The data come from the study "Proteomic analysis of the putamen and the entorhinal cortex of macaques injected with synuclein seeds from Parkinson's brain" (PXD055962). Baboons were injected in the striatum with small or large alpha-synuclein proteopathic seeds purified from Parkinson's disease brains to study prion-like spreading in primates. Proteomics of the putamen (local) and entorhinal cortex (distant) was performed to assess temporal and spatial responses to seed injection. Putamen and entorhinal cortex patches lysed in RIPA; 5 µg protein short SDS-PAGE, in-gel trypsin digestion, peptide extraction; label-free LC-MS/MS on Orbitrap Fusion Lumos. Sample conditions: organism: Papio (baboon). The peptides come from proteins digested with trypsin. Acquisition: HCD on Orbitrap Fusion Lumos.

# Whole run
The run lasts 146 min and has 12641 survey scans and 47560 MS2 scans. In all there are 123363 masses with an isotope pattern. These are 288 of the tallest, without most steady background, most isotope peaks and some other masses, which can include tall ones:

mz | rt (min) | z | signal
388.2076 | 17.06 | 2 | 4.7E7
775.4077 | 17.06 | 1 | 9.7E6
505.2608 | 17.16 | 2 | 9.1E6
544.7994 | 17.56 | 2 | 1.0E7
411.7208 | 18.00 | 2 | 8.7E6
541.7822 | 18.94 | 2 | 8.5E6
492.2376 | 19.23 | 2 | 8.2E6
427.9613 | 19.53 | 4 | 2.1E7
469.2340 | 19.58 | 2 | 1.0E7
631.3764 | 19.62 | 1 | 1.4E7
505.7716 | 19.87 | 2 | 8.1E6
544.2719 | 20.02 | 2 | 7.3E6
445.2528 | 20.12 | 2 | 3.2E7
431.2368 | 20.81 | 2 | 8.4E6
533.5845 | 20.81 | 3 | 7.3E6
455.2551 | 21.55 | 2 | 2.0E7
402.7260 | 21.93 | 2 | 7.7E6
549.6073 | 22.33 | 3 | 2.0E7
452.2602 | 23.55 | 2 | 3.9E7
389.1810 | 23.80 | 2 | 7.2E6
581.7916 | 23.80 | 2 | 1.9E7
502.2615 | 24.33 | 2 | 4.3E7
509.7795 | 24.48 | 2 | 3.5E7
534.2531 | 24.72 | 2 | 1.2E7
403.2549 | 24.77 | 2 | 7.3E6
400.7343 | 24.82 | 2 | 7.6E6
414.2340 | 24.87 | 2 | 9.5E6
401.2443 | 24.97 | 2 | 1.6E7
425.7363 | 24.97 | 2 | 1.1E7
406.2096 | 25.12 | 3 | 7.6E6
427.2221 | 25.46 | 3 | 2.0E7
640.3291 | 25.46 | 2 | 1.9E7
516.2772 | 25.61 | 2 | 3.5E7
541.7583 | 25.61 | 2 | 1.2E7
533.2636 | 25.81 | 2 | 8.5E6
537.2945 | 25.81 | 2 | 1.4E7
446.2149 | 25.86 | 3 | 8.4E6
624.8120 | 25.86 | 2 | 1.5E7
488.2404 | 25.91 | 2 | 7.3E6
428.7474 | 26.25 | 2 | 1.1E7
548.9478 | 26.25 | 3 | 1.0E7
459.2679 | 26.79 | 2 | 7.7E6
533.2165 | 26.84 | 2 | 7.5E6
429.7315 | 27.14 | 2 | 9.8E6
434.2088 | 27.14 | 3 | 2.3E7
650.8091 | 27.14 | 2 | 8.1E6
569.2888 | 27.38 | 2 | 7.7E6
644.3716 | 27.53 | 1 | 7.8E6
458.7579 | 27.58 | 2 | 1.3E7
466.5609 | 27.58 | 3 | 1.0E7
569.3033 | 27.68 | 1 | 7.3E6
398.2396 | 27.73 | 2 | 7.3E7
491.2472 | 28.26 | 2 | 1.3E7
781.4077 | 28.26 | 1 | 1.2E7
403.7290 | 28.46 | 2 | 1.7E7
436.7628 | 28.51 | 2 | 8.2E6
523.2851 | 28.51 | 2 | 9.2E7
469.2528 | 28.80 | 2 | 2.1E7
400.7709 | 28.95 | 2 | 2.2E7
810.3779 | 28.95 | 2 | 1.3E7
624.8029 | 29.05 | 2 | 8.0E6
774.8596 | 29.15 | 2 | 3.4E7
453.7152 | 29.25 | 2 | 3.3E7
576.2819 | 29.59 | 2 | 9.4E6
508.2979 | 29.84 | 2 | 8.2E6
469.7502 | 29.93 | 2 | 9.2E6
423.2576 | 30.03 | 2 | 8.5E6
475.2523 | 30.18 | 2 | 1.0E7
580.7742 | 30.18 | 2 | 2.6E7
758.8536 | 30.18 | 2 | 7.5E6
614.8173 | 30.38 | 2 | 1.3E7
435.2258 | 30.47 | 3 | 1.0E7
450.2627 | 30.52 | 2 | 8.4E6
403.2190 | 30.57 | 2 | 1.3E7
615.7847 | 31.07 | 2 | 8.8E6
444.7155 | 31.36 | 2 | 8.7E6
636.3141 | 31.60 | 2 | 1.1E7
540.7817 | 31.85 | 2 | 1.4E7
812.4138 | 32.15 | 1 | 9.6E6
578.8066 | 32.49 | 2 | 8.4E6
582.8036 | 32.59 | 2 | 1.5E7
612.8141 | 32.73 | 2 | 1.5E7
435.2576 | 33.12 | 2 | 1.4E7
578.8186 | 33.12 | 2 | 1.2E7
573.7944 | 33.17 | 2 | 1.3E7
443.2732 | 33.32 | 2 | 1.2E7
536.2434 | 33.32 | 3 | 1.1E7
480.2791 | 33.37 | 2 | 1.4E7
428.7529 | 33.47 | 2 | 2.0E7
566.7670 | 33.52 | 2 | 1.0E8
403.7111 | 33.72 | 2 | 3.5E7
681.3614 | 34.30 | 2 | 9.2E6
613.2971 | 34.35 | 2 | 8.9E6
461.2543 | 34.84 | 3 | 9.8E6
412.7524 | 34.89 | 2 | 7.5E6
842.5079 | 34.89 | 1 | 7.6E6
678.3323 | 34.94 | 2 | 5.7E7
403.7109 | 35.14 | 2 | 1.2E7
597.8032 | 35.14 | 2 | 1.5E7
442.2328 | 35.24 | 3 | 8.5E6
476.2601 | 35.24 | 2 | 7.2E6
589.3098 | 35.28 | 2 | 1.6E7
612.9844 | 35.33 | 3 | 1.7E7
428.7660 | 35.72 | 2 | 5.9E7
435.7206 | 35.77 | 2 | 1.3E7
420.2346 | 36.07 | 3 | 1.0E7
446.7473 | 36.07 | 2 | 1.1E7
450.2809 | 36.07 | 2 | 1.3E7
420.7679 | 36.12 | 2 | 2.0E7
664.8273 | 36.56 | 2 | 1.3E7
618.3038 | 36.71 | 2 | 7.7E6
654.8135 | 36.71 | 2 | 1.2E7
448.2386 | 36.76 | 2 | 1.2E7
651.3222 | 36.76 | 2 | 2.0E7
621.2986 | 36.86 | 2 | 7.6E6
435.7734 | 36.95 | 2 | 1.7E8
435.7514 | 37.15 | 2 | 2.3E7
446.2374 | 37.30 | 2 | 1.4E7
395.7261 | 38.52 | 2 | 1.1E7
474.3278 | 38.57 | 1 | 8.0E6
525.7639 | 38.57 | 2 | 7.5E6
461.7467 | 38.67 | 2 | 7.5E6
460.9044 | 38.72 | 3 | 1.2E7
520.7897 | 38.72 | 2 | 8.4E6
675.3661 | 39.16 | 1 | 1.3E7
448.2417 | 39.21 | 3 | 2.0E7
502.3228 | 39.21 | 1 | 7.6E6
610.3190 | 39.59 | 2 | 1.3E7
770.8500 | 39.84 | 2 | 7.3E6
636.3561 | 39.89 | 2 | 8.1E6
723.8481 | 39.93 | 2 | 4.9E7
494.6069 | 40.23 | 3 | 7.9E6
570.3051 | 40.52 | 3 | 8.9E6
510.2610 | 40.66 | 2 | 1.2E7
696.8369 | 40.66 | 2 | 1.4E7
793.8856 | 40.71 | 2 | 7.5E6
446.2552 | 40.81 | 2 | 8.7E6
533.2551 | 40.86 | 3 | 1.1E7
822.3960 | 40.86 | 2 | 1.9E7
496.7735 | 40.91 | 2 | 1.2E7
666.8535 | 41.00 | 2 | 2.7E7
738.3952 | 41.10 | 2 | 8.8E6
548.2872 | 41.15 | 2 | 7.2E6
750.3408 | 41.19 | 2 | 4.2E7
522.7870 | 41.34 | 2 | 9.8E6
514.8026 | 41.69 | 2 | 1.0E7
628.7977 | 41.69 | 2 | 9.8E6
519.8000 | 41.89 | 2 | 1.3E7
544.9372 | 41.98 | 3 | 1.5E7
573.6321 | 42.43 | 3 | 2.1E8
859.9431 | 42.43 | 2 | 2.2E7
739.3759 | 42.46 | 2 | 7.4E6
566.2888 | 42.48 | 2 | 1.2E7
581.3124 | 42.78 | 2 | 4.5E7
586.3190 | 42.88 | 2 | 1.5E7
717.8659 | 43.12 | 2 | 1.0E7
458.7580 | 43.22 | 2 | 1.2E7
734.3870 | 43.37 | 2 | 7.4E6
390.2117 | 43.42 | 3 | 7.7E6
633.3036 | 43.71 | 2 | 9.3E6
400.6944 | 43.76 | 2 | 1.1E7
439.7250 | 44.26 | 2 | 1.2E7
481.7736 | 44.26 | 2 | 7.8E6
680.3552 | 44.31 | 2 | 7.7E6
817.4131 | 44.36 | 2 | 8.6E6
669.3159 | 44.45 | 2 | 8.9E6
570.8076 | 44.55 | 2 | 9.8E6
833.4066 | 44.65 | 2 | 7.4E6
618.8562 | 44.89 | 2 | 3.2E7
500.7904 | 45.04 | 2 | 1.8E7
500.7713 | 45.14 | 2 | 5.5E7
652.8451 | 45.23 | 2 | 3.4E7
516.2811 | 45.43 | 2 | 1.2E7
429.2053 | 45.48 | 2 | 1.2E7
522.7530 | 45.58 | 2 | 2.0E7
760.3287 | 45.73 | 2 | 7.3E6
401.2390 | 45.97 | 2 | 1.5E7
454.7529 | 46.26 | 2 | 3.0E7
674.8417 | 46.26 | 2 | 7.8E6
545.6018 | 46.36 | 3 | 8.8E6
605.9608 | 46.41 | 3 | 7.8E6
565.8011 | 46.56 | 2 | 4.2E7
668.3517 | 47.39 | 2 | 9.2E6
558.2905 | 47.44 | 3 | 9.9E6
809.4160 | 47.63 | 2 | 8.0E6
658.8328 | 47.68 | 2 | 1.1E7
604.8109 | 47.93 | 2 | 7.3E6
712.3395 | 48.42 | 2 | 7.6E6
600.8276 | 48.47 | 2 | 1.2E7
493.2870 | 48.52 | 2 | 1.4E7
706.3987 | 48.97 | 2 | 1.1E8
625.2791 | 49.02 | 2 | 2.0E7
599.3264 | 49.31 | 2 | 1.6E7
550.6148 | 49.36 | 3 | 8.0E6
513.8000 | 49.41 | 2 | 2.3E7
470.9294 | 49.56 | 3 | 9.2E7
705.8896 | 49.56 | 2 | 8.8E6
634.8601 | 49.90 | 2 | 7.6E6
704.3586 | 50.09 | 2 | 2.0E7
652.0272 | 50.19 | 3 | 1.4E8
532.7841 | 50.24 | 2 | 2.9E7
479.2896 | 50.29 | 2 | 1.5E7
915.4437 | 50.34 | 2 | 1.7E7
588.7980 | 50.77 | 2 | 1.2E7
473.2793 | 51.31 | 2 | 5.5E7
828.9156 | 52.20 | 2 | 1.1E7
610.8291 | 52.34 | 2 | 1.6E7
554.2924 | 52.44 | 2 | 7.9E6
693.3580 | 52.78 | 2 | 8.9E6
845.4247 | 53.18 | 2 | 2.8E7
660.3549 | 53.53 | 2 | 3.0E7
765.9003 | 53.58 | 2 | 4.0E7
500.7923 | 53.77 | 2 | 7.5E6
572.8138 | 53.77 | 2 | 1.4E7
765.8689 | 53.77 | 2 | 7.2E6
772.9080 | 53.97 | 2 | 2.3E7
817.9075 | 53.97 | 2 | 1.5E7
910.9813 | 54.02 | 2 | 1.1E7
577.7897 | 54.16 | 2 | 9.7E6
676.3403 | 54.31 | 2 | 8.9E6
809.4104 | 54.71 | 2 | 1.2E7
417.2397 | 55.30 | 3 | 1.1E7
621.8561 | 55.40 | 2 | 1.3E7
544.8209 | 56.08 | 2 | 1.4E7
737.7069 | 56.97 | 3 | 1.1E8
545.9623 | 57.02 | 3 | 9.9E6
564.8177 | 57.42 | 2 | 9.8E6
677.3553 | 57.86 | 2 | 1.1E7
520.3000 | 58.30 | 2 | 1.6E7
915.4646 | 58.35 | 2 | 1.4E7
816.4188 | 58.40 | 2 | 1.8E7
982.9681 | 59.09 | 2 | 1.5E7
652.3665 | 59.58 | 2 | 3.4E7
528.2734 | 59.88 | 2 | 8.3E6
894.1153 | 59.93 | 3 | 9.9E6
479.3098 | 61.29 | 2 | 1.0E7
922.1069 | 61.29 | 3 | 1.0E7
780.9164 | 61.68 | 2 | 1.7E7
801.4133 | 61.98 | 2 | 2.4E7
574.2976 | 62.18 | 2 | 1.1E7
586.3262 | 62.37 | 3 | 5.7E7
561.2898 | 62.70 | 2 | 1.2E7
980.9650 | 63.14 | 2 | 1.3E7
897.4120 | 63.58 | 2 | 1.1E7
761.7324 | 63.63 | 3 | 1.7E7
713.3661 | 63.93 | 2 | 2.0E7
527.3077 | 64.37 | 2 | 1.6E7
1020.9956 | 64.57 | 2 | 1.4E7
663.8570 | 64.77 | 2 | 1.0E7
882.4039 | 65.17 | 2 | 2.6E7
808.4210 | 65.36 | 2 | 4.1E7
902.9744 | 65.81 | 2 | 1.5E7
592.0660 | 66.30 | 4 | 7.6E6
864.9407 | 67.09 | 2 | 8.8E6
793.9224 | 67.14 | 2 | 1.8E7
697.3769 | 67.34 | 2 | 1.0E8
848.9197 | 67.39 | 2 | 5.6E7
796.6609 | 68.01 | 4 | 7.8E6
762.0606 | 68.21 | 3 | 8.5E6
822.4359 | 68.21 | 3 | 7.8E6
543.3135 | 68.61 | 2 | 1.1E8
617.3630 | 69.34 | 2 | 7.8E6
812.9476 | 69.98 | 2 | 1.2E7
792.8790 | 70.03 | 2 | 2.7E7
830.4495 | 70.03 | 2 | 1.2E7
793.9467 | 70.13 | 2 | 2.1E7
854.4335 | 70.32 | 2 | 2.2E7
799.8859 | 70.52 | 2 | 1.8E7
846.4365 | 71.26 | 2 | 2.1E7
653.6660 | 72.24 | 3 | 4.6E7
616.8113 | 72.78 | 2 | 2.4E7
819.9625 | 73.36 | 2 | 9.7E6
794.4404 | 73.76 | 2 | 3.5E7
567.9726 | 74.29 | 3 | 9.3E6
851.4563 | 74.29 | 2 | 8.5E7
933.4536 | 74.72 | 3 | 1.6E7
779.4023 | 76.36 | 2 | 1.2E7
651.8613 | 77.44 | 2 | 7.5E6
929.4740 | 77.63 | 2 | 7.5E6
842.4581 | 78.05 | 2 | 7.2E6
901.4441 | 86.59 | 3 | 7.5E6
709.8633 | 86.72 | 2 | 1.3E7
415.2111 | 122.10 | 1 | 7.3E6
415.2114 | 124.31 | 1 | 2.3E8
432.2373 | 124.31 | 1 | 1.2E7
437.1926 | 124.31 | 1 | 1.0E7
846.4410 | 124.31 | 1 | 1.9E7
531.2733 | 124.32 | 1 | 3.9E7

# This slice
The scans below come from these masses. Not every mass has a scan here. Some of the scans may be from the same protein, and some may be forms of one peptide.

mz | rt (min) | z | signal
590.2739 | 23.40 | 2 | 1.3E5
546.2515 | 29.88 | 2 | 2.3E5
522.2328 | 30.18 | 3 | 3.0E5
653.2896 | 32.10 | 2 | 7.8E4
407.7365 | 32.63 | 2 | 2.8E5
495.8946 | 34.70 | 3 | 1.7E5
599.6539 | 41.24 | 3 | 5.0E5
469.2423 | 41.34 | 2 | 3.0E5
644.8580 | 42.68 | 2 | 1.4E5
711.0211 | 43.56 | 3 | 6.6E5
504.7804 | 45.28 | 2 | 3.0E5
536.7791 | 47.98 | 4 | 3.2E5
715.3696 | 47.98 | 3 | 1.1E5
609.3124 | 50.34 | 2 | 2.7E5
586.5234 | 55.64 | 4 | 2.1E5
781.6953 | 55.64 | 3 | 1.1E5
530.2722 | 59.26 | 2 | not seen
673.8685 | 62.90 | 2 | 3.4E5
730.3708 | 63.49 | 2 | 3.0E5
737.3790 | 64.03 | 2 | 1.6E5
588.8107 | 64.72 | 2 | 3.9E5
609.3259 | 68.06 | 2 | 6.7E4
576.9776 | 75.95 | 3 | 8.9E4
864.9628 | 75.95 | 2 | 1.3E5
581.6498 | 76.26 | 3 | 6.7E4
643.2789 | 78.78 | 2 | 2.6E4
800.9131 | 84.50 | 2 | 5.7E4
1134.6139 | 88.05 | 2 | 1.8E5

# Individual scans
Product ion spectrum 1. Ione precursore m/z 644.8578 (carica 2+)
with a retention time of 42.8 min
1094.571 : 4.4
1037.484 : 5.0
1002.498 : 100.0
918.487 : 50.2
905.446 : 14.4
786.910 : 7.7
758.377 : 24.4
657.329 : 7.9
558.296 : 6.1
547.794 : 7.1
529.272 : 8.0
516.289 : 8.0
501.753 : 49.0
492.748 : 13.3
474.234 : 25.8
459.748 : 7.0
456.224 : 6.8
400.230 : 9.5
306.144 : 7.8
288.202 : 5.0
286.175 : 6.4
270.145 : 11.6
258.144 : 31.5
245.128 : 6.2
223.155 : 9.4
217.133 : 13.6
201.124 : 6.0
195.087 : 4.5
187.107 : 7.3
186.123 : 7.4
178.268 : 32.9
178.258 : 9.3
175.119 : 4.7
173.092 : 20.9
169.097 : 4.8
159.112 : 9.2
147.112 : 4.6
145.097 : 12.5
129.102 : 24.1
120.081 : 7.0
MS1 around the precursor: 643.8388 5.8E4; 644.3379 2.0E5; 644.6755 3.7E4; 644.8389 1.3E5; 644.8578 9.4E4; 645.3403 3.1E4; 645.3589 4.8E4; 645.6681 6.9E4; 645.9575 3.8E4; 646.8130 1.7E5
Top candidate: unknown
A peptide near this m/z would explain some peaks: TAIPFTQEPQR, 2+, precursor 644.34. Ions: b(2) 173.092, y(1) 175.119, b(3) 286.175, y(3) 400.230, y(4) 529.272, y(5) 657.329, y(6) 758.377, y(7) 905.446, y(8) 1002.498

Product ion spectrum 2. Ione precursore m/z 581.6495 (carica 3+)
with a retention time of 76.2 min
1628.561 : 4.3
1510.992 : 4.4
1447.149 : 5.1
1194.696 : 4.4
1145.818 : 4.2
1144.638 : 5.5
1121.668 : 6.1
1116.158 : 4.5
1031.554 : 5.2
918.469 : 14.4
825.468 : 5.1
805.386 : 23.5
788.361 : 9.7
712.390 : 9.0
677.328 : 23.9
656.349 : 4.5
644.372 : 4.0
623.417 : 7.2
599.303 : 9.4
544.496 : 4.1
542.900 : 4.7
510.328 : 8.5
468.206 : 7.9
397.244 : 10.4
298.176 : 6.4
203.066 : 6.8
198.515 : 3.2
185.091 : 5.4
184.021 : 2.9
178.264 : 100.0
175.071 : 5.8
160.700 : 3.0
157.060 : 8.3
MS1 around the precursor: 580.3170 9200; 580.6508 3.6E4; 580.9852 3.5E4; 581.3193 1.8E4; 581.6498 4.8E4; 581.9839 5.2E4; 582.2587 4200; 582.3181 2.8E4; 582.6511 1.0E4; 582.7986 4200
Top candidate: no peptide assigned

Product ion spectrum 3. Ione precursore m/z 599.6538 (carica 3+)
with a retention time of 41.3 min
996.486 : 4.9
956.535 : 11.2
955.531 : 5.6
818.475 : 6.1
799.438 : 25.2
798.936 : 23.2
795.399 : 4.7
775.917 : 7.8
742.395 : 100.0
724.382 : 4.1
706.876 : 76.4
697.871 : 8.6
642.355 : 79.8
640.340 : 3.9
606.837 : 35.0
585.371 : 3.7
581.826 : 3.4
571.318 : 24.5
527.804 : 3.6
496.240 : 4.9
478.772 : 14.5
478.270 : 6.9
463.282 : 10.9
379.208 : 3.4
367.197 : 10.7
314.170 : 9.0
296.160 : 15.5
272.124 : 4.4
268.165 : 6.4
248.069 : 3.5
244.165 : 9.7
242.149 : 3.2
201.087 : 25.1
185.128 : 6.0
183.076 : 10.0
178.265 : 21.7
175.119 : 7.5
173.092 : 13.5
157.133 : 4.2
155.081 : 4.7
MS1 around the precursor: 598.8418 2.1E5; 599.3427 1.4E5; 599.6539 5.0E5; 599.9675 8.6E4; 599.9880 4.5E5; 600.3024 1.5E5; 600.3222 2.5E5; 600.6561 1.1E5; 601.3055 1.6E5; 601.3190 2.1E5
Top candidate: EALAEAASESPRPTLVR (99%)
Protein: Na(+)/H(+) exchange regulatory cofactor NHE-RF (NHERF1, A0A096NSQ7, Papio anubis)
Interpreted peaks:
m/z 175.119: y(1)
m/z 585.371: y(5)
m/z 463.282: y(8)++
m/z 527.804: y(9)++
m/z 571.318: y(10)++
m/z 606.837: y(11)++
m/z 642.355: y(12)++
m/z 706.876: y(13)++
m/z 742.395: y(14)++
m/z 798.936: y(15)++
m/z 201.087: b(2)
m/z 314.170: b(3)
m/z 697.871: y(13)-H2O++
m/z 183.076: b(2)-H2O
m/z 296.160: b(3)-H2O
m/z 367.197: b(4)-H2O
m/z 496.240: b(5)-H2O
m/z 173.092: a(2)
m/z 157.133: int. AL-CO
m/z 185.128: int. AL
m/z 272.124: int. AEA
m/z 799.438: y(15)++ M+1

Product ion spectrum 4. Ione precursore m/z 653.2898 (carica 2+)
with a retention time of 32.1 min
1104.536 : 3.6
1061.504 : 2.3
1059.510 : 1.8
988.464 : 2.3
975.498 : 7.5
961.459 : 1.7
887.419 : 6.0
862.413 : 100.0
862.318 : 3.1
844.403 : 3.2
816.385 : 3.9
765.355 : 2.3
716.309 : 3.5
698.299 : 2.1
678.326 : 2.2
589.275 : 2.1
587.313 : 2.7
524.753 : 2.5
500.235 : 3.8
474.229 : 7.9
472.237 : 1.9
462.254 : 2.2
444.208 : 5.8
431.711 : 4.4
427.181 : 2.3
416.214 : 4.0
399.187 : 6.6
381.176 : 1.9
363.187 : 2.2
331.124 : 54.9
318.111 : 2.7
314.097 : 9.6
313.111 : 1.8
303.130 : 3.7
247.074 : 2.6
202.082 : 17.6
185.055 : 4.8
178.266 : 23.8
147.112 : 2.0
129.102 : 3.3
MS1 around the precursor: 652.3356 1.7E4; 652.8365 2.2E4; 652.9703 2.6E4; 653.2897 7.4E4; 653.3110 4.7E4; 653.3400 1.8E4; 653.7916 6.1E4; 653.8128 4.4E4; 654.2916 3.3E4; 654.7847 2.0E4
Top candidate: MDATANDIPSDR (90%)
Protein: Protein disulfide-isomerase A4 (PDIA4, A0A2I3M9U8, Papio anubis)
Interpreted peaks:
m/z 474.229: y(4)
m/z 587.313: y(5)
m/z 816.385: y(7)
m/z 887.419: y(8)
m/z 988.464: y(9)
m/z 1059.510: y(10)
m/z 247.074: b(2)
m/z 318.111: b(3)
Probably mixed in: SNEIPSTDVTDK, 2+, precursor 653.31. Ions: y(1) 147.112, b(2) 202.082, b(3) 331.124, y(3) 363.187, b(4) 444.208, y(4) 462.254, y(6) 678.326, y(7) 765.355, y(8) 862.413, y(9) 975.498, y(10) 1104.536

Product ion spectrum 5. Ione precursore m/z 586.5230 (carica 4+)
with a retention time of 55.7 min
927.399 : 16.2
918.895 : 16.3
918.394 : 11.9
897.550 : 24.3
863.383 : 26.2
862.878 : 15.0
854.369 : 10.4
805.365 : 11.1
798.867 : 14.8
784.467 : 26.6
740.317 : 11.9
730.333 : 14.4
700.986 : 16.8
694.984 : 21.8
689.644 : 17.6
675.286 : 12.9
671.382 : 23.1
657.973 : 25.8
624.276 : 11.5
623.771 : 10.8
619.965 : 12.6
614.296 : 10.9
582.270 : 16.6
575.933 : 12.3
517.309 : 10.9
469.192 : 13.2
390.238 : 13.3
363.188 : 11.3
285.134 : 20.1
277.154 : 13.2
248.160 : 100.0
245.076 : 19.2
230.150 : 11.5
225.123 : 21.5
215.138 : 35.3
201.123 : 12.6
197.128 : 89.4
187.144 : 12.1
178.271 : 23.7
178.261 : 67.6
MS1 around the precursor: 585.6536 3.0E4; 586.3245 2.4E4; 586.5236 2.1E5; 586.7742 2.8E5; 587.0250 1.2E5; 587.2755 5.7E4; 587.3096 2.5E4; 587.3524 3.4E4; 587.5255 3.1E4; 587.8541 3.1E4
Top candidate: ELEDLFHTIDSDNTNHVDTK (90%)
Protein: N-terminal EF-hand calcium-binding protein 2 (NECAB2, A0A2I3LJM5, Papio anubis)
Interpreted peaks:
m/z 248.160: y(2)
m/z 363.188: y(3)
m/z 730.333: y(13)++
m/z 798.867: y(14)++
m/z 657.973: y(17)+++
m/z 700.986: y(18)+++
m/z 230.150: y(2)-H2O
m/z 225.123: b(2)-H2O
m/z 469.192: b(4)-H2O
m/z 215.138: a(2)
m/z 582.270: parent-NH3++++
Probably mixed in: LYLINSPVVR, 2+, precursor 587.35. Ions: b(2) 277.154, b(3) 390.238, y(6) 671.382, y(7) 784.467, y(8) 897.550

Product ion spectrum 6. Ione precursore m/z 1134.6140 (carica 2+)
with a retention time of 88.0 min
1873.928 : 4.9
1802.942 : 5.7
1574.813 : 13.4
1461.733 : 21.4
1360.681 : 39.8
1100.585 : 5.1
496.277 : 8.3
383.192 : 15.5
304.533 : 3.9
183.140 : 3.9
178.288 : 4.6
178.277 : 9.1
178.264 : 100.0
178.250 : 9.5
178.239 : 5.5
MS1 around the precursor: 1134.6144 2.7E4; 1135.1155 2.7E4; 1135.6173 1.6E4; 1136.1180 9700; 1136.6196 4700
Top candidate: VVPVADIITPNQFEAELLSGR (60%); something unlisted (40%)
Protein: Pyridoxal kinase (RRP1B, A0A096NIL7, Papio anubis), if the peptide is right
Interpreted peaks:
m/z 1360.681: y(12)
m/z 1461.733: y(13)
m/z 1574.813: y(14)
m/z 1802.942: y(16)
m/z 383.192: int. PVAD
m/z 496.277: int. PVADI

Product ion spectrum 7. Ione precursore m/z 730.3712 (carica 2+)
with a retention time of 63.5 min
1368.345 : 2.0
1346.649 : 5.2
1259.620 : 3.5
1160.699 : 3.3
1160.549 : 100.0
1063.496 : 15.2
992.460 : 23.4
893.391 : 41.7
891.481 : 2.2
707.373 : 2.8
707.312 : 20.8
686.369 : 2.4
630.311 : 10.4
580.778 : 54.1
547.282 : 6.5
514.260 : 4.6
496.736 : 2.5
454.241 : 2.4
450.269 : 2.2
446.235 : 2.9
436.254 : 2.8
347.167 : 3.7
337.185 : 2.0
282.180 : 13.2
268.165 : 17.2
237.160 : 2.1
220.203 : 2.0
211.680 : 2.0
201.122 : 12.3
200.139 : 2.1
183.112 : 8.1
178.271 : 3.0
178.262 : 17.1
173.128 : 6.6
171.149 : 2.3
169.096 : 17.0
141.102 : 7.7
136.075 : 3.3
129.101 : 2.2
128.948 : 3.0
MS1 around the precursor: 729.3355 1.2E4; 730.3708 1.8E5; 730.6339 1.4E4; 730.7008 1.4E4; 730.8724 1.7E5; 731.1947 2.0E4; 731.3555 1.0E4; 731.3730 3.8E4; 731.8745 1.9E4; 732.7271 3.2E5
Top candidate: ISVPAVWC[+57.0215]TVGRD (99%)
Protein: N-terminal EF-hand calcium-binding protein 2 (NECAB2, A0A2I3LJM5, Papio anubis)
Interpreted peaks:
m/z 347.167: y(3)
m/z 446.235: y(4)
m/z 547.282: y(5)
m/z 707.312: y(6)
m/z 893.391: y(7)
m/z 992.460: y(8)
m/z 496.736: y(8)++
m/z 1063.496: y(9)
m/z 1160.549: y(10)
m/z 580.778: y(10)++
m/z 1259.620: y(11)
m/z 630.311: y(11)++
m/z 1346.649: y(12)
m/z 201.122: b(2)
m/z 183.112: b(2)-H2O
m/z 282.180: b(3)-H2O
m/z 450.269: b(5)-H2O
m/z 173.128: a(2)
m/z 141.102: int. PA-CO
m/z 169.096: int. PA
m/z 268.165: int. VPA
m/z 454.241: int. PAVW

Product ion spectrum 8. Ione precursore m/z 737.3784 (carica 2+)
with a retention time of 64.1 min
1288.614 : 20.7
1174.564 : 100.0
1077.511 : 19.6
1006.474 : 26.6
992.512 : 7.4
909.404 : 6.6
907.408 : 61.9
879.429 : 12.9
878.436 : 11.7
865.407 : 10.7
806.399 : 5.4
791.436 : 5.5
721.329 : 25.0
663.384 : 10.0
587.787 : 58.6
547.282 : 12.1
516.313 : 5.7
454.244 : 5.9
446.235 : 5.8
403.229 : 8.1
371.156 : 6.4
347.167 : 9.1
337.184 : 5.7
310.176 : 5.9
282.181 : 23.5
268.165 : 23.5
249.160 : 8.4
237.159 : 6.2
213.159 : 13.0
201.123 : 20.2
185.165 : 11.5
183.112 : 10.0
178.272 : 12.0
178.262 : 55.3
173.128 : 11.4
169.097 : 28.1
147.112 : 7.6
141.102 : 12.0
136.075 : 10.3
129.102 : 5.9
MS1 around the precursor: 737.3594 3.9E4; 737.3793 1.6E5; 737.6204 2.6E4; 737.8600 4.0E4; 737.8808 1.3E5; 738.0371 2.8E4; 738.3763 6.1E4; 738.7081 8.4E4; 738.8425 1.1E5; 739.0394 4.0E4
Relative to scan 7, this peptide measures about 14.01 Da heavier. The peaks in common include that scan's b(2), y(3), y(4) and y(5). Moved by the same mass: that scan's y(6) to 721.329, y(7) to 907.408, y(8) to 1006.474, y(9) to 1077.511, y(10) to 1174.564.
Top candidate: ISVPAVWC[+71.0371]TVGRD (90%)
Protein: N-terminal EF-hand calcium-binding protein 2 (NECAB2, A0A2I3LJM5, Papio anubis)
Interpreted peaks:
m/z 347.167: y(3)
m/z 446.235: y(4)
m/z 547.282: y(5)
m/z 721.329: y(6)
m/z 907.408: y(7)
m/z 1006.474: y(8)
m/z 1077.511: y(9)
m/z 1174.564: y(10)
m/z 587.787: y(10)++
m/z 201.123: b(2)
m/z 183.112: b(2)-H2O
m/z 282.181: b(3)-H2O
m/z 173.128: a(2)
m/z 141.102: int. PA-CO
m/z 169.097: int. PA
m/z 268.165: int. VPA
m/z 454.244: int. PAVW

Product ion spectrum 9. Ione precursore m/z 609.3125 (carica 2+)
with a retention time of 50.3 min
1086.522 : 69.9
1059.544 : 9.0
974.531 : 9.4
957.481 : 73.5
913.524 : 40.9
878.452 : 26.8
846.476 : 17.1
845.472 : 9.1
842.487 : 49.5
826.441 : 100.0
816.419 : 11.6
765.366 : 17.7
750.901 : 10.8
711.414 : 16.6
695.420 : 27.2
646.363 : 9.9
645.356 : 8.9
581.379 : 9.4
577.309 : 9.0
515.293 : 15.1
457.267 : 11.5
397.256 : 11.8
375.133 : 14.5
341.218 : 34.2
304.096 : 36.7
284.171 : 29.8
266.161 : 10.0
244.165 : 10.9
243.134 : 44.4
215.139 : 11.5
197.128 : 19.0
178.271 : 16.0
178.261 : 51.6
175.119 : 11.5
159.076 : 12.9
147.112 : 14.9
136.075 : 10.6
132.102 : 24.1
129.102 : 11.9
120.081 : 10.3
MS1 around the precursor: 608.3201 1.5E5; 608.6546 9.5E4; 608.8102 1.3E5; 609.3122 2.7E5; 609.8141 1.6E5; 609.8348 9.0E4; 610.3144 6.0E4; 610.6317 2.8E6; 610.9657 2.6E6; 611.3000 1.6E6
Top candidate: TGSIRPVDMEI (99%)
Protein: Growth arrest-specific protein 7 (GAS7, A0A2I3MEC7, Papio anubis)
Interpreted peaks:
m/z 132.102: y(1)
m/z 1059.544: y(9)
m/z 159.076: b(2)
m/z 515.293: b(5)
m/z 711.414: b(7)
m/z 826.441: b(8)
m/z 957.481: b(9)
m/z 1086.522: b(10)
m/z 243.134: y(2)-H2O

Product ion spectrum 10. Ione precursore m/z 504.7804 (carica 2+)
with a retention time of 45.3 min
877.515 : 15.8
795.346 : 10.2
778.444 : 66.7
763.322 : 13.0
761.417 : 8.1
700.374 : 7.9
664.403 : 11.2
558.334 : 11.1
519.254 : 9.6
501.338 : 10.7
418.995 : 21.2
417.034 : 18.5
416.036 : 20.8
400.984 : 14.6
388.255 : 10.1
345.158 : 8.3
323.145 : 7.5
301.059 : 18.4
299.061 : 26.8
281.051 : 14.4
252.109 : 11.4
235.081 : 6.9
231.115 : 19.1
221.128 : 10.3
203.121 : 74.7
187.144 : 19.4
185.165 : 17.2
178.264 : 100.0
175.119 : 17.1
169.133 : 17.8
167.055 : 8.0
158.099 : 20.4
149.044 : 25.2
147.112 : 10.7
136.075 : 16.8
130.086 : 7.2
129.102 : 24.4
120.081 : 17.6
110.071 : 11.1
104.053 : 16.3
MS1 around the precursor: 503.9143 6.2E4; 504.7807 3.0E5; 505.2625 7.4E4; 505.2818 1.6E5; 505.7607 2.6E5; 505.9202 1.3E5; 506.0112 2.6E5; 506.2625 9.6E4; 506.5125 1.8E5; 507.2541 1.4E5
Top candidate: MVNYIQLK (99%)
Protein: Twinfilin actin binding protein 2 (TWF2, A0A2I3LQY7, Papio anubis)
Interpreted peaks:
m/z 147.112: y(1)
m/z 388.255: y(3)
m/z 501.338: y(4)
m/z 664.403: y(5)
m/z 778.444: y(6)
m/z 877.515: y(7)
m/z 231.115: b(2)
m/z 345.158: b(3)
m/z 129.102: y(1)-H2O
m/z 130.086: y(1)-NH3
m/z 761.417: y(6)-NH3
m/z 203.121: a(2)
m/z 519.254: int. NYIQ
m/z 104.053: imm M
m/z 136.075: imm Y

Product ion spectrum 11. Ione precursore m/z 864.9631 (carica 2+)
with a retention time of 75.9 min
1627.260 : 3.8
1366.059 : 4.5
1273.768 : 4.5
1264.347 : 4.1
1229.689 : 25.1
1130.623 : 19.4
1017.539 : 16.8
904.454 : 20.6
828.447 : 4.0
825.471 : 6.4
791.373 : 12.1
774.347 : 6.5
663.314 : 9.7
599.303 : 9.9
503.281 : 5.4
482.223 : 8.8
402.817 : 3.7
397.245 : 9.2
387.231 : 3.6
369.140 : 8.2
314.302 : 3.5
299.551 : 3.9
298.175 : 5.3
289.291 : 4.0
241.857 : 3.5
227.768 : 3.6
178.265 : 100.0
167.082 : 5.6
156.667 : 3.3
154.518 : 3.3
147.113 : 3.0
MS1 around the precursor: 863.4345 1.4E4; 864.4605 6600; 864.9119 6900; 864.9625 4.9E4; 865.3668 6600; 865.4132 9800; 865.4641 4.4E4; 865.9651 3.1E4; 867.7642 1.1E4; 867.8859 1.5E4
Top candidate: SDPSIVLLLQC[+57.0215]DIQK (99%)
Protein: Visinin-like protein 1 (A0A096N8T0, Papio anubis)
Interpreted peaks:
m/z 147.113: y(1)
m/z 503.281: y(4)
m/z 663.314: y(5)
m/z 791.373: y(6)
m/z 904.454: y(7)
m/z 1017.539: y(8)
m/z 1130.623: y(9)
m/z 1229.689: y(10)
m/z 599.303: b(6)
m/z 825.471: b(8)
m/z 774.347: y(6)-NH3
m/z 369.140: b(4)-H2O
m/z 482.223: b(5)-H2O
m/z 298.175: int. PSI
m/z 397.245: int. PSIV

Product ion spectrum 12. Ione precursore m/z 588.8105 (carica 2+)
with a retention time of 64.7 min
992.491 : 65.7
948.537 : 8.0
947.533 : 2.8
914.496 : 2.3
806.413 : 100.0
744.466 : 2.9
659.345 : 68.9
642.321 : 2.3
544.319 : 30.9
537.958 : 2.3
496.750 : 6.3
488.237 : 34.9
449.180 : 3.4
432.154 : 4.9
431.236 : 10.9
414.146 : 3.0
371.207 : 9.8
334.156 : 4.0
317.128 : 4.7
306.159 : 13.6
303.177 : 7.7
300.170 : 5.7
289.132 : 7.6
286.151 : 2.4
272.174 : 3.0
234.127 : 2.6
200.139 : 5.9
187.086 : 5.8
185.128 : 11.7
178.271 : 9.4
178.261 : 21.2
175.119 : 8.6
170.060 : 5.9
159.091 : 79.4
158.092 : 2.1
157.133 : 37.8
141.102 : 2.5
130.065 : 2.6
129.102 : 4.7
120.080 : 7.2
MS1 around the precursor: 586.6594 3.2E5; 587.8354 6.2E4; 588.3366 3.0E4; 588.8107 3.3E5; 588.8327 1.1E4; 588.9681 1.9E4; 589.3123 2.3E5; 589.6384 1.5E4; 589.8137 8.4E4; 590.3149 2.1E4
Top candidate: ALWFDLQQR (99%)
Protein: N-terminal EF-hand calcium-binding protein 2 (NECAB2, A0A2I3LJM5, Papio anubis)
Interpreted peaks:
m/z 175.119: y(1)
m/z 303.177: y(2)
m/z 431.236: y(3)
m/z 544.319: y(4)
m/z 659.345: y(5)
m/z 806.413: y(6)
m/z 992.491: y(7)
m/z 496.750: y(7)++
m/z 185.128: b(2)
m/z 371.207: b(3)
m/z 158.092: y(1)-NH3
m/z 286.151: y(2)-NH3
m/z 642.321: y(5)-NH3
m/z 488.237: y(7)-NH3++
m/z 157.133: a(2)
m/z 272.174: int. LW-CO
m/z 300.170: int. LW
m/z 306.159: int. WF-CO
m/z 334.156: int. WF
m/z 449.180: int. WFD
m/z 120.080: imm F
m/z 159.091: imm W

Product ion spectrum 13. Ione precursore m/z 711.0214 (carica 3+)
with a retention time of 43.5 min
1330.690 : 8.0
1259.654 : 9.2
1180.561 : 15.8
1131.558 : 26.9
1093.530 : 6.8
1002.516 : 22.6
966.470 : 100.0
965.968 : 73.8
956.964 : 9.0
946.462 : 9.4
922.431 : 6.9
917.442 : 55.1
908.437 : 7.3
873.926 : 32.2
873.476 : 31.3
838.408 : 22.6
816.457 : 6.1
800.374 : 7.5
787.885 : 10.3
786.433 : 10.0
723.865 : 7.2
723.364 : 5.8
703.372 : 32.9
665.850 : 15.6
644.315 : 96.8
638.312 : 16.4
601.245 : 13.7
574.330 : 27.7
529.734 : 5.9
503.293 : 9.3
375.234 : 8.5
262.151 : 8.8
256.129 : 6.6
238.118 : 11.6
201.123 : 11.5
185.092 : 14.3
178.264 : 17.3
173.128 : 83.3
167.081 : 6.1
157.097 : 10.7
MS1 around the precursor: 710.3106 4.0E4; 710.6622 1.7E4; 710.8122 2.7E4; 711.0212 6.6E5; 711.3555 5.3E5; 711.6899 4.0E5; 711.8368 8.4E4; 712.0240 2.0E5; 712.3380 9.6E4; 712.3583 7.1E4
Top candidate: SLPSATEDAKEEGLEAQISR (99%)
Protein: N-terminal EF-hand calcium-binding protein 2 (NECAB2, A0A2I3LJM5, Papio anubis)
Interpreted peaks:
m/z 262.151: y(2)
m/z 375.234: y(3)
m/z 503.293: y(4)
m/z 574.330: y(5)
m/z 703.372: y(6)
m/z 816.457: y(7)
m/z 873.476: y(8)
m/z 1002.516: y(9)
m/z 1131.558: y(10)
m/z 1259.654: y(11)
m/z 1330.690: y(12)
m/z 665.850: y(12)++
m/z 723.364: y(13)++
m/z 787.885: y(14)++
m/z 838.408: y(15)++
m/z 873.926: y(16)++
m/z 917.442: y(17)++
m/z 965.968: y(18)++
m/z 644.315: y(18)+++
m/z 201.123: b(2)
m/z 908.437: y(17)-H2O++
m/z 956.964: y(18)-H2O++
m/z 173.128: a(2)
m/z 157.097: int. PS-CO
m/z 167.081: int. PS-H2O
m/z 185.092: int. PS
m/z 238.118: int. PSA-H2O
m/z 256.129: int. PSA
m/z 601.245: int. PSATED
m/z 723.865: y(13)++ M+1
m/z 966.470: y(18)++ M+1
Probably mixed in: NQSFC[+57.0215]PTVNLDK, 2+, precursor 711.84. Ions: y(7) 786.433, y(8) 946.462, y(9) 1093.530, y(10) 1180.561

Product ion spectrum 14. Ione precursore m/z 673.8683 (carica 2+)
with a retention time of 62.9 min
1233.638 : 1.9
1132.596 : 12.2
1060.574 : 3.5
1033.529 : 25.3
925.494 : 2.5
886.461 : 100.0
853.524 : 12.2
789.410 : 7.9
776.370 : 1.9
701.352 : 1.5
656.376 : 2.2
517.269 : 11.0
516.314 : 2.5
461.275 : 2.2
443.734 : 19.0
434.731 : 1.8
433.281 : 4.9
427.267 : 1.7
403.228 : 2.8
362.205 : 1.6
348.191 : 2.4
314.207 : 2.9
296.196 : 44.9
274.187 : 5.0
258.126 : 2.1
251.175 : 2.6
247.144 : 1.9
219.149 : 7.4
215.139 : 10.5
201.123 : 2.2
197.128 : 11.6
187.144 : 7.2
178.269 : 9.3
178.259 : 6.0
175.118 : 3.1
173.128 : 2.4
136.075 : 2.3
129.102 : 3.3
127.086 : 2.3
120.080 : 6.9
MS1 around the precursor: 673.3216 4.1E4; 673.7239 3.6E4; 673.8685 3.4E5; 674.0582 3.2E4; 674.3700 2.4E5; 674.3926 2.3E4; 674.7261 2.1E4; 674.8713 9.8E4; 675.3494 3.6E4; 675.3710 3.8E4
Top candidate: LTVFPDGTLEVR (99%)
Protein: Leucine rich repeat and Ig domain containing 1 (LINGO1, A0A096NMU9, Papio anubis)
Interpreted peaks:
m/z 175.118: y(1)
m/z 274.187: y(2)
m/z 403.228: y(3)
m/z 516.314: y(4)
m/z 789.410: y(7)
m/z 886.461: y(8)
m/z 443.734: y(8)++
m/z 1033.529: y(9)
m/z 517.269: y(9)++
m/z 1132.596: y(10)
m/z 1233.638: y(11)
m/z 215.139: b(2)
m/z 314.207: b(3)
m/z 461.275: b(4)
m/z 656.376: y(6)-H2O
m/z 434.731: y(8)-H2O++
m/z 197.128: b(2)-H2O
m/z 296.196: b(3)-H2O
m/z 187.144: a(2)
m/z 433.281: a(4)
m/z 173.128: int. TV-CO
m/z 201.123: int. TV
m/z 219.149: int. VF-CO
m/z 247.144: int. VF
m/z 348.191: int. TVF
m/z 120.080: imm F

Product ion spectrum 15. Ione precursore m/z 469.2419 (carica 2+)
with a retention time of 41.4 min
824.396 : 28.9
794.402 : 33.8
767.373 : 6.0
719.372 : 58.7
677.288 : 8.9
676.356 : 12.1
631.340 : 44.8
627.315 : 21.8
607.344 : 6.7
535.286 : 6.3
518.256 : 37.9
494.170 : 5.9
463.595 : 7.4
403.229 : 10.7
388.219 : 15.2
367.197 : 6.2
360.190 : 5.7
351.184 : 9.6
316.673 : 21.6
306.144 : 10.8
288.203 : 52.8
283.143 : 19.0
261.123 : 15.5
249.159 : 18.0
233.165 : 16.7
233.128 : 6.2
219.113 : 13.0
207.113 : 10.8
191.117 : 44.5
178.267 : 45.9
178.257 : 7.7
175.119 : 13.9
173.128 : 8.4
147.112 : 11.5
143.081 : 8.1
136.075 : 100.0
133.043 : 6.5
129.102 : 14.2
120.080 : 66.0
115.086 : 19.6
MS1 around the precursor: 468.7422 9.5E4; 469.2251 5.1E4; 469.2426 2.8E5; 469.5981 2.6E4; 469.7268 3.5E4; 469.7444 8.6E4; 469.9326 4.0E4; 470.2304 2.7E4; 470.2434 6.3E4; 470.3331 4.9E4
Top candidate: AFSPFSGPK (99%)
Protein: Peptidase D (PEPD, A0A2I3MAL4, Papio anubis)
Interpreted peaks:
m/z 147.112: y(1)
m/z 388.219: y(4)
m/z 535.286: y(5)
m/z 316.673: y(6)++
m/z 719.372: y(7)
m/z 360.190: y(7)++
m/z 219.113: b(2)
m/z 306.144: b(3)
m/z 129.102: y(1)-H2O
m/z 518.256: y(5)-NH3
m/z 351.184: y(7)-H2O++
m/z 191.117: a(2)
m/z 120.080: imm F

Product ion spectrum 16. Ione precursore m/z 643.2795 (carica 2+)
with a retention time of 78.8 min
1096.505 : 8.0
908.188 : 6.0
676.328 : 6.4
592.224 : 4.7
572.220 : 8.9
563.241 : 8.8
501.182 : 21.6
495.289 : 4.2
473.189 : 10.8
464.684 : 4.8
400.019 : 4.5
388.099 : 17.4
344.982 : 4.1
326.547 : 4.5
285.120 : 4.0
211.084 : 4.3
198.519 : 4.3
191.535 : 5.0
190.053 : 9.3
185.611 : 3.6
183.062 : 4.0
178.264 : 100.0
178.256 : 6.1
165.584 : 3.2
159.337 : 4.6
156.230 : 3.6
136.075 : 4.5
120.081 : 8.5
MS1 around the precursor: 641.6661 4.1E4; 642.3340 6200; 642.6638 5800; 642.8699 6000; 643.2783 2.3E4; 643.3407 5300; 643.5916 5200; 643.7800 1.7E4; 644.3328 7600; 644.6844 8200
Top candidate: [+42.0106]-M[+15.9949]FSWLGTDDR (90%)
Protein: EH domain containing 3 (EHD3, A0A096MQ79, Papio anubis)
Interpreted peaks:
m/z 563.241: y(5)
m/z 676.328: y(6)
m/z 1096.505: y(9)
m/z 190.053: b(1)
m/z 592.224: b(4)-H2O
m/z 120.081: imm F

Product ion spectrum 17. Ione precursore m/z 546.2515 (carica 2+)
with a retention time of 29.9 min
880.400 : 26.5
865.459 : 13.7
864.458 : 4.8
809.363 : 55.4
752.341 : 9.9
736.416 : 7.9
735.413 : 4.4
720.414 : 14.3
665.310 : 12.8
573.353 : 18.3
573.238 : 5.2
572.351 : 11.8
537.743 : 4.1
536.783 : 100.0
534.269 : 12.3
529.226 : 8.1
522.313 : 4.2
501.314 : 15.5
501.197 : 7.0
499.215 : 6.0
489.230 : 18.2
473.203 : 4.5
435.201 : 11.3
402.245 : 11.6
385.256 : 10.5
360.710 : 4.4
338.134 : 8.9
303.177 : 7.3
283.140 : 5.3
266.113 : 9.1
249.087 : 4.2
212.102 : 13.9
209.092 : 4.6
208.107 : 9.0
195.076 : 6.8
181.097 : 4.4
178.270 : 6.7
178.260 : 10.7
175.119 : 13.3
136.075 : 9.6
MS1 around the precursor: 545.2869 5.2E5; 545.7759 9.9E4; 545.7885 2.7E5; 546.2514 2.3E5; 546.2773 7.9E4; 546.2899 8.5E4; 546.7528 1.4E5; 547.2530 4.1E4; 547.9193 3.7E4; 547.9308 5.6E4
Top candidate: NPAGSMVMER (99%)
Protein: Pyridoxal kinase (RRP1B, A0A096NIL7, Papio anubis)
Interpreted peaks:
m/z 175.119: y(1)
m/z 435.201: y(3)
m/z 534.269: y(4)
m/z 665.310: y(5)
m/z 752.341: y(6)
m/z 809.363: y(7)
m/z 880.400: y(8)
m/z 489.230: y(9)++
m/z 212.102: b(2)
m/z 283.140: b(3)
m/z 195.076: b(2)-NH3
m/z 266.113: b(3)-NH3
m/z 537.743: parent-NH3++
Probably mixed in: QPEYAVVQR, 2+, precursor 545.29. Ions: y(2) 303.177, y(3) 402.245, y(4) 501.314, y(5) 572.351, y(6) 735.413, y(7) 864.458

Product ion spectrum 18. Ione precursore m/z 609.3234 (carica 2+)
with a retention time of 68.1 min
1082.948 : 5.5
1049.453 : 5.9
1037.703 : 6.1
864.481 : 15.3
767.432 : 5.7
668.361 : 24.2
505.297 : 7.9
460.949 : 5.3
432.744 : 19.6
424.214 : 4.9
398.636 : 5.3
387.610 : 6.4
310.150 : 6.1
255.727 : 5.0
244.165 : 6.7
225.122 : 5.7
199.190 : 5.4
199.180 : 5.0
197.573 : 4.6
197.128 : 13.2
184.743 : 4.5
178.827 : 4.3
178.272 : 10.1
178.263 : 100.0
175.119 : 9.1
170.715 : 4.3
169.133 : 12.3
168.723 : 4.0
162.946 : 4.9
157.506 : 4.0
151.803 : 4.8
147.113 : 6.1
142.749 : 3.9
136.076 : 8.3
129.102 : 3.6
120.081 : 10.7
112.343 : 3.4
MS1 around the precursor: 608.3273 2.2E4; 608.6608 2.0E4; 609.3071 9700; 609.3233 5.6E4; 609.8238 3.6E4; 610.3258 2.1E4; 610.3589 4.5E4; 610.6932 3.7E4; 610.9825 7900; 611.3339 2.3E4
Top candidate: [-17.0265]-QLEPVYSSLAK (99%)
Protein: Protein disulfide-isomerase A4 (PDIA4, A0A2I3M9U8, Papio anubis)
Interpreted peaks:
m/z 147.113: y(1)
m/z 505.297: y(5)
m/z 668.361: y(6)
m/z 767.432: y(7)
m/z 864.481: y(8)
m/z 432.744: y(8)++
m/z 225.122: b(2)
m/z 129.102: y(1)-H2O
m/z 197.128: a(2)
m/z 136.076: imm Y

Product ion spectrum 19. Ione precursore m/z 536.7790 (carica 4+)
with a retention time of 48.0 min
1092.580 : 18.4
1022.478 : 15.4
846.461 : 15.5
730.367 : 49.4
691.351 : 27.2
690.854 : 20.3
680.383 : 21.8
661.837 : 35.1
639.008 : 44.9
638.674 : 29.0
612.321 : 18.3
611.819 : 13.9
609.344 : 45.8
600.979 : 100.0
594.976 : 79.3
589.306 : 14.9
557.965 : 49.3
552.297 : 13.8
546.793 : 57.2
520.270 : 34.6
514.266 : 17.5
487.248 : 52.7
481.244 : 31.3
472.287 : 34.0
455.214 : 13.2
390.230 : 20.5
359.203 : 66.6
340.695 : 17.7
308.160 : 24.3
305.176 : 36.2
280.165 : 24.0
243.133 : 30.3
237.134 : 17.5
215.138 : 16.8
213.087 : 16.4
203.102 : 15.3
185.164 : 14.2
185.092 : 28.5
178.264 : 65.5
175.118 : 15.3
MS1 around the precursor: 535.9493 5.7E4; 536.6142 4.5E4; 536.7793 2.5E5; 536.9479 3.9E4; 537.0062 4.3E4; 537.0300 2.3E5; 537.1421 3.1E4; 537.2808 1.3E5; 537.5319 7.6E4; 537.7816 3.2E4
Top candidate: ETIELVHTEPTDVAHLPSR (99%)
Protein: Twinfilin actin binding protein 2 (TWF2, A0A2I3LQY7, Papio anubis)
Interpreted peaks:
m/z 175.118: y(1)
m/z 359.203: y(3)
m/z 472.287: y(4)
m/z 609.344: y(5)
m/z 305.176: y(5)++
m/z 680.383: y(6)
m/z 340.695: y(6)++
m/z 390.230: y(7)++
m/z 1092.580: y(10)
m/z 546.793: y(10)++
m/z 661.837: y(12)++
m/z 730.367: y(13)++
m/z 487.248: y(13)+++
m/z 520.270: y(14)+++
m/z 557.965: y(15)+++
m/z 600.979: y(16)+++
m/z 638.674: y(17)+++
m/z 213.087: b(2)-H2O
m/z 455.214: b(4)-H2O
m/z 203.102: a(2)
m/z 185.092: int. PS
m/z 215.138: int. TI
m/z 237.134: int. VH
m/z 243.133: int. IE
m/z 639.008: y(17)+++ M+1

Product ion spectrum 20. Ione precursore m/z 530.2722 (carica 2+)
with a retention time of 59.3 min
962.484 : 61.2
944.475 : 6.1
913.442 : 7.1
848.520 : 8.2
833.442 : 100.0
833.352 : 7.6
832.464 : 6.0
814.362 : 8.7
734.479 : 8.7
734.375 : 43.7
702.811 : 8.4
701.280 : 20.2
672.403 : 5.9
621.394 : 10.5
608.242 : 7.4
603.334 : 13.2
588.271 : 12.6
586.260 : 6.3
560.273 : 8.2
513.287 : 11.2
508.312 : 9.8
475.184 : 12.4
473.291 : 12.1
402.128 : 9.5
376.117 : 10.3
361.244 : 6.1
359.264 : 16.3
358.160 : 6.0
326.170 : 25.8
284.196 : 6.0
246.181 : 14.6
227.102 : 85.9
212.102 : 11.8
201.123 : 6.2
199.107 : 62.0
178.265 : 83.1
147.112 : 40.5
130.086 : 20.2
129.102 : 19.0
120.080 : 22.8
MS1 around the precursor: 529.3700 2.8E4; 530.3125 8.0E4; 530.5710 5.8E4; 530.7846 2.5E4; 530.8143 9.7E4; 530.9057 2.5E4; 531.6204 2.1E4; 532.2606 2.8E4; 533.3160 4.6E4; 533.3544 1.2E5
Top candidate: PEVMEDLVK (99%)
Protein: Visinin-like protein 1 (A0A096N8T0, Papio anubis)
Interpreted peaks:
m/z 147.112: y(1)
m/z 246.181: y(2)
m/z 359.264: y(3)
m/z 603.334: y(5)
m/z 734.375: y(6)
m/z 833.442: y(7)
m/z 962.484: y(8)
m/z 227.102: b(2)
m/z 326.170: b(3)
m/z 701.280: b(6)
m/z 814.362: b(7)
m/z 129.102: y(1)-H2O
m/z 130.086: y(1)-NH3
m/z 944.475: y(8)-H2O
m/z 199.107: a(2)
m/z 358.160: int. EDL
m/z 376.117: int. MED
m/z 475.184: int. VMED

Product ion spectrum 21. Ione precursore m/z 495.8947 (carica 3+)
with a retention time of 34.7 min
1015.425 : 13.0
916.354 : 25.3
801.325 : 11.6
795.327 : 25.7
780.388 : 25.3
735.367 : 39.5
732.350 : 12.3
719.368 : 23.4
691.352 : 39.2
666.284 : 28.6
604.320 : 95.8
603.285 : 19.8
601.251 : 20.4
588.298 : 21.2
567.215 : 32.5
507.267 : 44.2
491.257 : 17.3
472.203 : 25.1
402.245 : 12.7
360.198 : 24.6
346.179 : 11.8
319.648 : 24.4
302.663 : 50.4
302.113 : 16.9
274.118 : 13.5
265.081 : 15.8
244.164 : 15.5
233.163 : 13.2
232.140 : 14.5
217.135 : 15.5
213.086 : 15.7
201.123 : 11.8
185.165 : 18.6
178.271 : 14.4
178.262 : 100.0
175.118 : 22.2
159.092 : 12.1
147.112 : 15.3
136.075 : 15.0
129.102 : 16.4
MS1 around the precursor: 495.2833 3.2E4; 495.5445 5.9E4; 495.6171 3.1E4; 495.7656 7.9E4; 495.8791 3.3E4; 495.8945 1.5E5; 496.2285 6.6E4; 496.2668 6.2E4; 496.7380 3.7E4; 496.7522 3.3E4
Top candidate: N[+0.9840]GHQEVESPFQGR (95%)
Protein: Sodium channel regulatory subunit beta-3 (SCN3B, A0A096N6P0, Papio anubis)
Interpreted peaks:
m/z 175.118: y(1)
m/z 232.140: y(2)
m/z 360.198: y(3)
m/z 507.267: y(4)
m/z 604.320: y(5)
m/z 302.663: y(5)++
m/z 691.352: y(6)
m/z 346.179: y(6)++
m/z 567.215: b(5)
m/z 666.284: b(6)
m/z 795.327: b(7)

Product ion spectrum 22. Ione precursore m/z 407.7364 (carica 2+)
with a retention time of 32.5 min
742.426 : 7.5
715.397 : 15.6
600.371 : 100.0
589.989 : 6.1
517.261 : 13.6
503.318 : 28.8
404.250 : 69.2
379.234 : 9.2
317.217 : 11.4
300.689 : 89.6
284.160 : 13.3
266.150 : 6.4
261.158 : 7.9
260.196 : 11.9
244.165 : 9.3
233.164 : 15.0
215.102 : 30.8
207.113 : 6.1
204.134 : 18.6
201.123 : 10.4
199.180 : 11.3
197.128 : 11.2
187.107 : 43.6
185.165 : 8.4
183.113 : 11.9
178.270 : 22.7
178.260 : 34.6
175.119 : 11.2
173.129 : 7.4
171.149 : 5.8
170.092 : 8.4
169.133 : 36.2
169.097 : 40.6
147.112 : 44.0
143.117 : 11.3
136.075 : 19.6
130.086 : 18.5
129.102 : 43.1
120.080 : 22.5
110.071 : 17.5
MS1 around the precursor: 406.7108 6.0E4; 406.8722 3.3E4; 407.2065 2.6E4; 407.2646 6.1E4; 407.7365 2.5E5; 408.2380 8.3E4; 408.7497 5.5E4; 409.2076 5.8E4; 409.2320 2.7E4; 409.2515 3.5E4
Top candidate: VDPVSLGK (99%)
Protein: G protein regulated inducer of neurite outgrowth 1 (GPRIN1, A0A096NAL5, Papio anubis)
Interpreted peaks:
m/z 147.112: y(1)
m/z 204.134: y(2)
m/z 317.217: y(3)
m/z 404.250: y(4)
m/z 503.318: y(5)
m/z 600.371: y(6)
m/z 300.689: y(6)++
m/z 715.397: y(7)
m/z 215.102: b(2)
m/z 129.102: y(1)-H2O
m/z 130.086: y(1)-NH3
m/z 187.107: a(2)
m/z 284.160: a(3)
m/z 169.133: int. PV-CO
m/z 173.129: int. SL-CO
m/z 183.113: int. SL-H2O
m/z 197.128: int. PV
m/z 201.123: int. SL

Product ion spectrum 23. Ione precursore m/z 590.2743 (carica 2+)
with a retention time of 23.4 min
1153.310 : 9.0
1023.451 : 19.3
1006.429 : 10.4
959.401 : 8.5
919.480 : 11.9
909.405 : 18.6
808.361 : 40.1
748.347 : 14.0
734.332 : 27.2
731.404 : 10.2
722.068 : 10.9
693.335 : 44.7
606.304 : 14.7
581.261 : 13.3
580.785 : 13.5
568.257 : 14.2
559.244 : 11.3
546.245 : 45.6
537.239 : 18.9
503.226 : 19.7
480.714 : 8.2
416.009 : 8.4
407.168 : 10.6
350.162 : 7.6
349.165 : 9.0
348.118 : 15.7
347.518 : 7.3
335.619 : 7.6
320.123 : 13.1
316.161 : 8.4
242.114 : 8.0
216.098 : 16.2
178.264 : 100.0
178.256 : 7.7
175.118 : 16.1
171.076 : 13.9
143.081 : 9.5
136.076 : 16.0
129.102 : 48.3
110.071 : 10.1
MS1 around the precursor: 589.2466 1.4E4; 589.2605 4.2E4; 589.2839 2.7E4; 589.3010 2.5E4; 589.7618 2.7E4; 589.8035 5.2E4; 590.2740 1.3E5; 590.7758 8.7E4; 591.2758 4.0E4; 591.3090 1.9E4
Top candidate: GVNTDSGSIC[+71.0371]R (90%)
Protein: Peptidase D (PEPD, A0A2I3MAL4, Papio anubis)
Interpreted peaks:
m/z 175.118: y(1)
m/z 349.165: y(2)
m/z 606.304: y(5)
m/z 693.335: y(6)
m/z 808.361: y(7)
m/z 909.405: y(8)
m/z 1023.451: y(9)
m/z 1006.429: y(9)-NH3
m/z 503.226: y(9)-H2O++
m/z 129.102: a(2)

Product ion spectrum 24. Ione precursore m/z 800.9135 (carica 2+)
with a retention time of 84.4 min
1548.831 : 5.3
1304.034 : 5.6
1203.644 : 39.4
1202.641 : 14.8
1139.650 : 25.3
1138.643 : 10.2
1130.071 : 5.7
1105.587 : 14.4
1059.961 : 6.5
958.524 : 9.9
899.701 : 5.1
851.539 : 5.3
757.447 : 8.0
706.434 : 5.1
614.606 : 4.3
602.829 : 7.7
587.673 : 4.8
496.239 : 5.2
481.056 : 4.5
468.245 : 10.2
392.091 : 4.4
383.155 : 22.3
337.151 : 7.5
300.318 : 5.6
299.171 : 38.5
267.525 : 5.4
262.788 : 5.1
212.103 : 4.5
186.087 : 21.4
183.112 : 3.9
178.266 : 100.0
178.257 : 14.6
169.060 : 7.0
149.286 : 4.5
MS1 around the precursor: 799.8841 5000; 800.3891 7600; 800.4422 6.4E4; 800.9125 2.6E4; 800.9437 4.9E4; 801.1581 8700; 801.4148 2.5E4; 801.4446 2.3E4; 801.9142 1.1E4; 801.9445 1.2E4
Top candidate: [-17.0265]-QVGDIFSNPETVLAK (90%)
Protein: Exocyst complex component 5 (EXOC5, A0A2I3MCV2, Papio anubis)
Interpreted peaks:
m/z 757.447: y(7)
m/z 958.524: y(9)
m/z 1105.587: y(10)
m/z 383.155: b(4)
m/z 496.239: b(5)
m/z 183.112: a(2)
m/z 468.245: a(5)

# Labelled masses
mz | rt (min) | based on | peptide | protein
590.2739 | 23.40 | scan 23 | GVNTDSGSIC[+71.0371]R | PEPD
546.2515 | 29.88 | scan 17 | NPAGSMVMER | RRP1B
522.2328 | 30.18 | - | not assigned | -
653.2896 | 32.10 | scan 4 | MDATANDIPSDR | PDIA4
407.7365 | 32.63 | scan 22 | VDPVSLGK | GPRIN1
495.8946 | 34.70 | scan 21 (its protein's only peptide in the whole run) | N[+0.9840]GHQEVESPFQGR | SCN3B (rests on one peptide)
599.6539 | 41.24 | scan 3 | EALAEAASESPRPTLVR | NHERF1
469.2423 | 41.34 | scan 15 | AFSPFSGPK | PEPD
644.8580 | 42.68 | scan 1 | not assigned | -
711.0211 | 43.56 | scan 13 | SLPSATEDAKEEGLEAQISR | NECAB2
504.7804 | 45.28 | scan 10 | MVNYIQLK | TWF2
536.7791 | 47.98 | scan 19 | ETIELVHTEPTDVAHLPSR | TWF2
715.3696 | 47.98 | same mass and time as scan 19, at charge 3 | ETIELVHTEPTDVAHLPSR | TWF2
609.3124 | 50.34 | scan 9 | TGSIRPVDMEI | GAS7
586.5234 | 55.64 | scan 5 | ELEDLFHTIDSDNTNHVDTK | NECAB2
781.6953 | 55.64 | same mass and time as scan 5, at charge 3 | ELEDLFHTIDSDNTNHVDTK | NECAB2
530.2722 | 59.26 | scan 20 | PEVMEDLVK | Visinin-like protein 1 (A0A096N8T0)
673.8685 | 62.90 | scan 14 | LTVFPDGTLEVR | LINGO1
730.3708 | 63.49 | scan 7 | ISVPAVWC[+57.0215]TVGRD | NECAB2
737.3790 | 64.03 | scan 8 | ISVPAVWC[+71.0371]TVGRD | NECAB2
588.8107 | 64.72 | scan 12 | ALWFDLQQR | NECAB2
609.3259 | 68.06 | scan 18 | [-17.0265]-QLEPVYSSLAK | PDIA4
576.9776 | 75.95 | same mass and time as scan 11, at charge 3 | SDPSIVLLLQC[+57.0215]DIQK | Visinin-like protein 1 (A0A096N8T0)
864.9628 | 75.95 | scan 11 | SDPSIVLLLQC[+57.0215]DIQK | Visinin-like protein 1 (A0A096N8T0)
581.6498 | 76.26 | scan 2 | not assigned | -
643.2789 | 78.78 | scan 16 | [+42.0106]-M[+15.9949]FSWLGTDDR | EHD3
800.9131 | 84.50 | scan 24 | [-17.0265]-QVGDIFSNPETVLAK | EXOC5
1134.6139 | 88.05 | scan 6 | VVPVADIITPNQFEAELLSGR (uncertain) | RRP1B, if the peptide is right

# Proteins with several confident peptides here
- Scans 4 and 18: 2 peptides of Protein disulfide-isomerase A4 (PDIA4, A0A2I3M9U8, Papio anubis). These scans cover residues 559-569 and 582-593 of its 644 residues.
- Scans 5, 7, 8, 12 and 13: 4 peptides of N-terminal EF-hand calcium-binding protein 2 (NECAB2, A0A2I3LJM5, Papio anubis). These scans cover residues 98-117, 235-254, 266-274 and 374-386 of its 386 residues.
- Scans 10 and 19: 2 peptides of Twinfilin actin binding protein 2 (TWF2, A0A2I3LQY7, Papio anubis). These scans cover residues 197-204 and 210-228 of its 349 residues.
- Scans 11 and 20: 2 peptides of Visinin-like protein 1 (A0A096N8T0, Papio anubis). These scans cover residues 82-90 and 249-263 of its 263 residues.
- Scans 15 and 23: 2 peptides of Peptidase D (PEPD, A0A2I3MAL4, Papio anubis). These scans cover residues 85-95 and 421-429 of its 429 residues.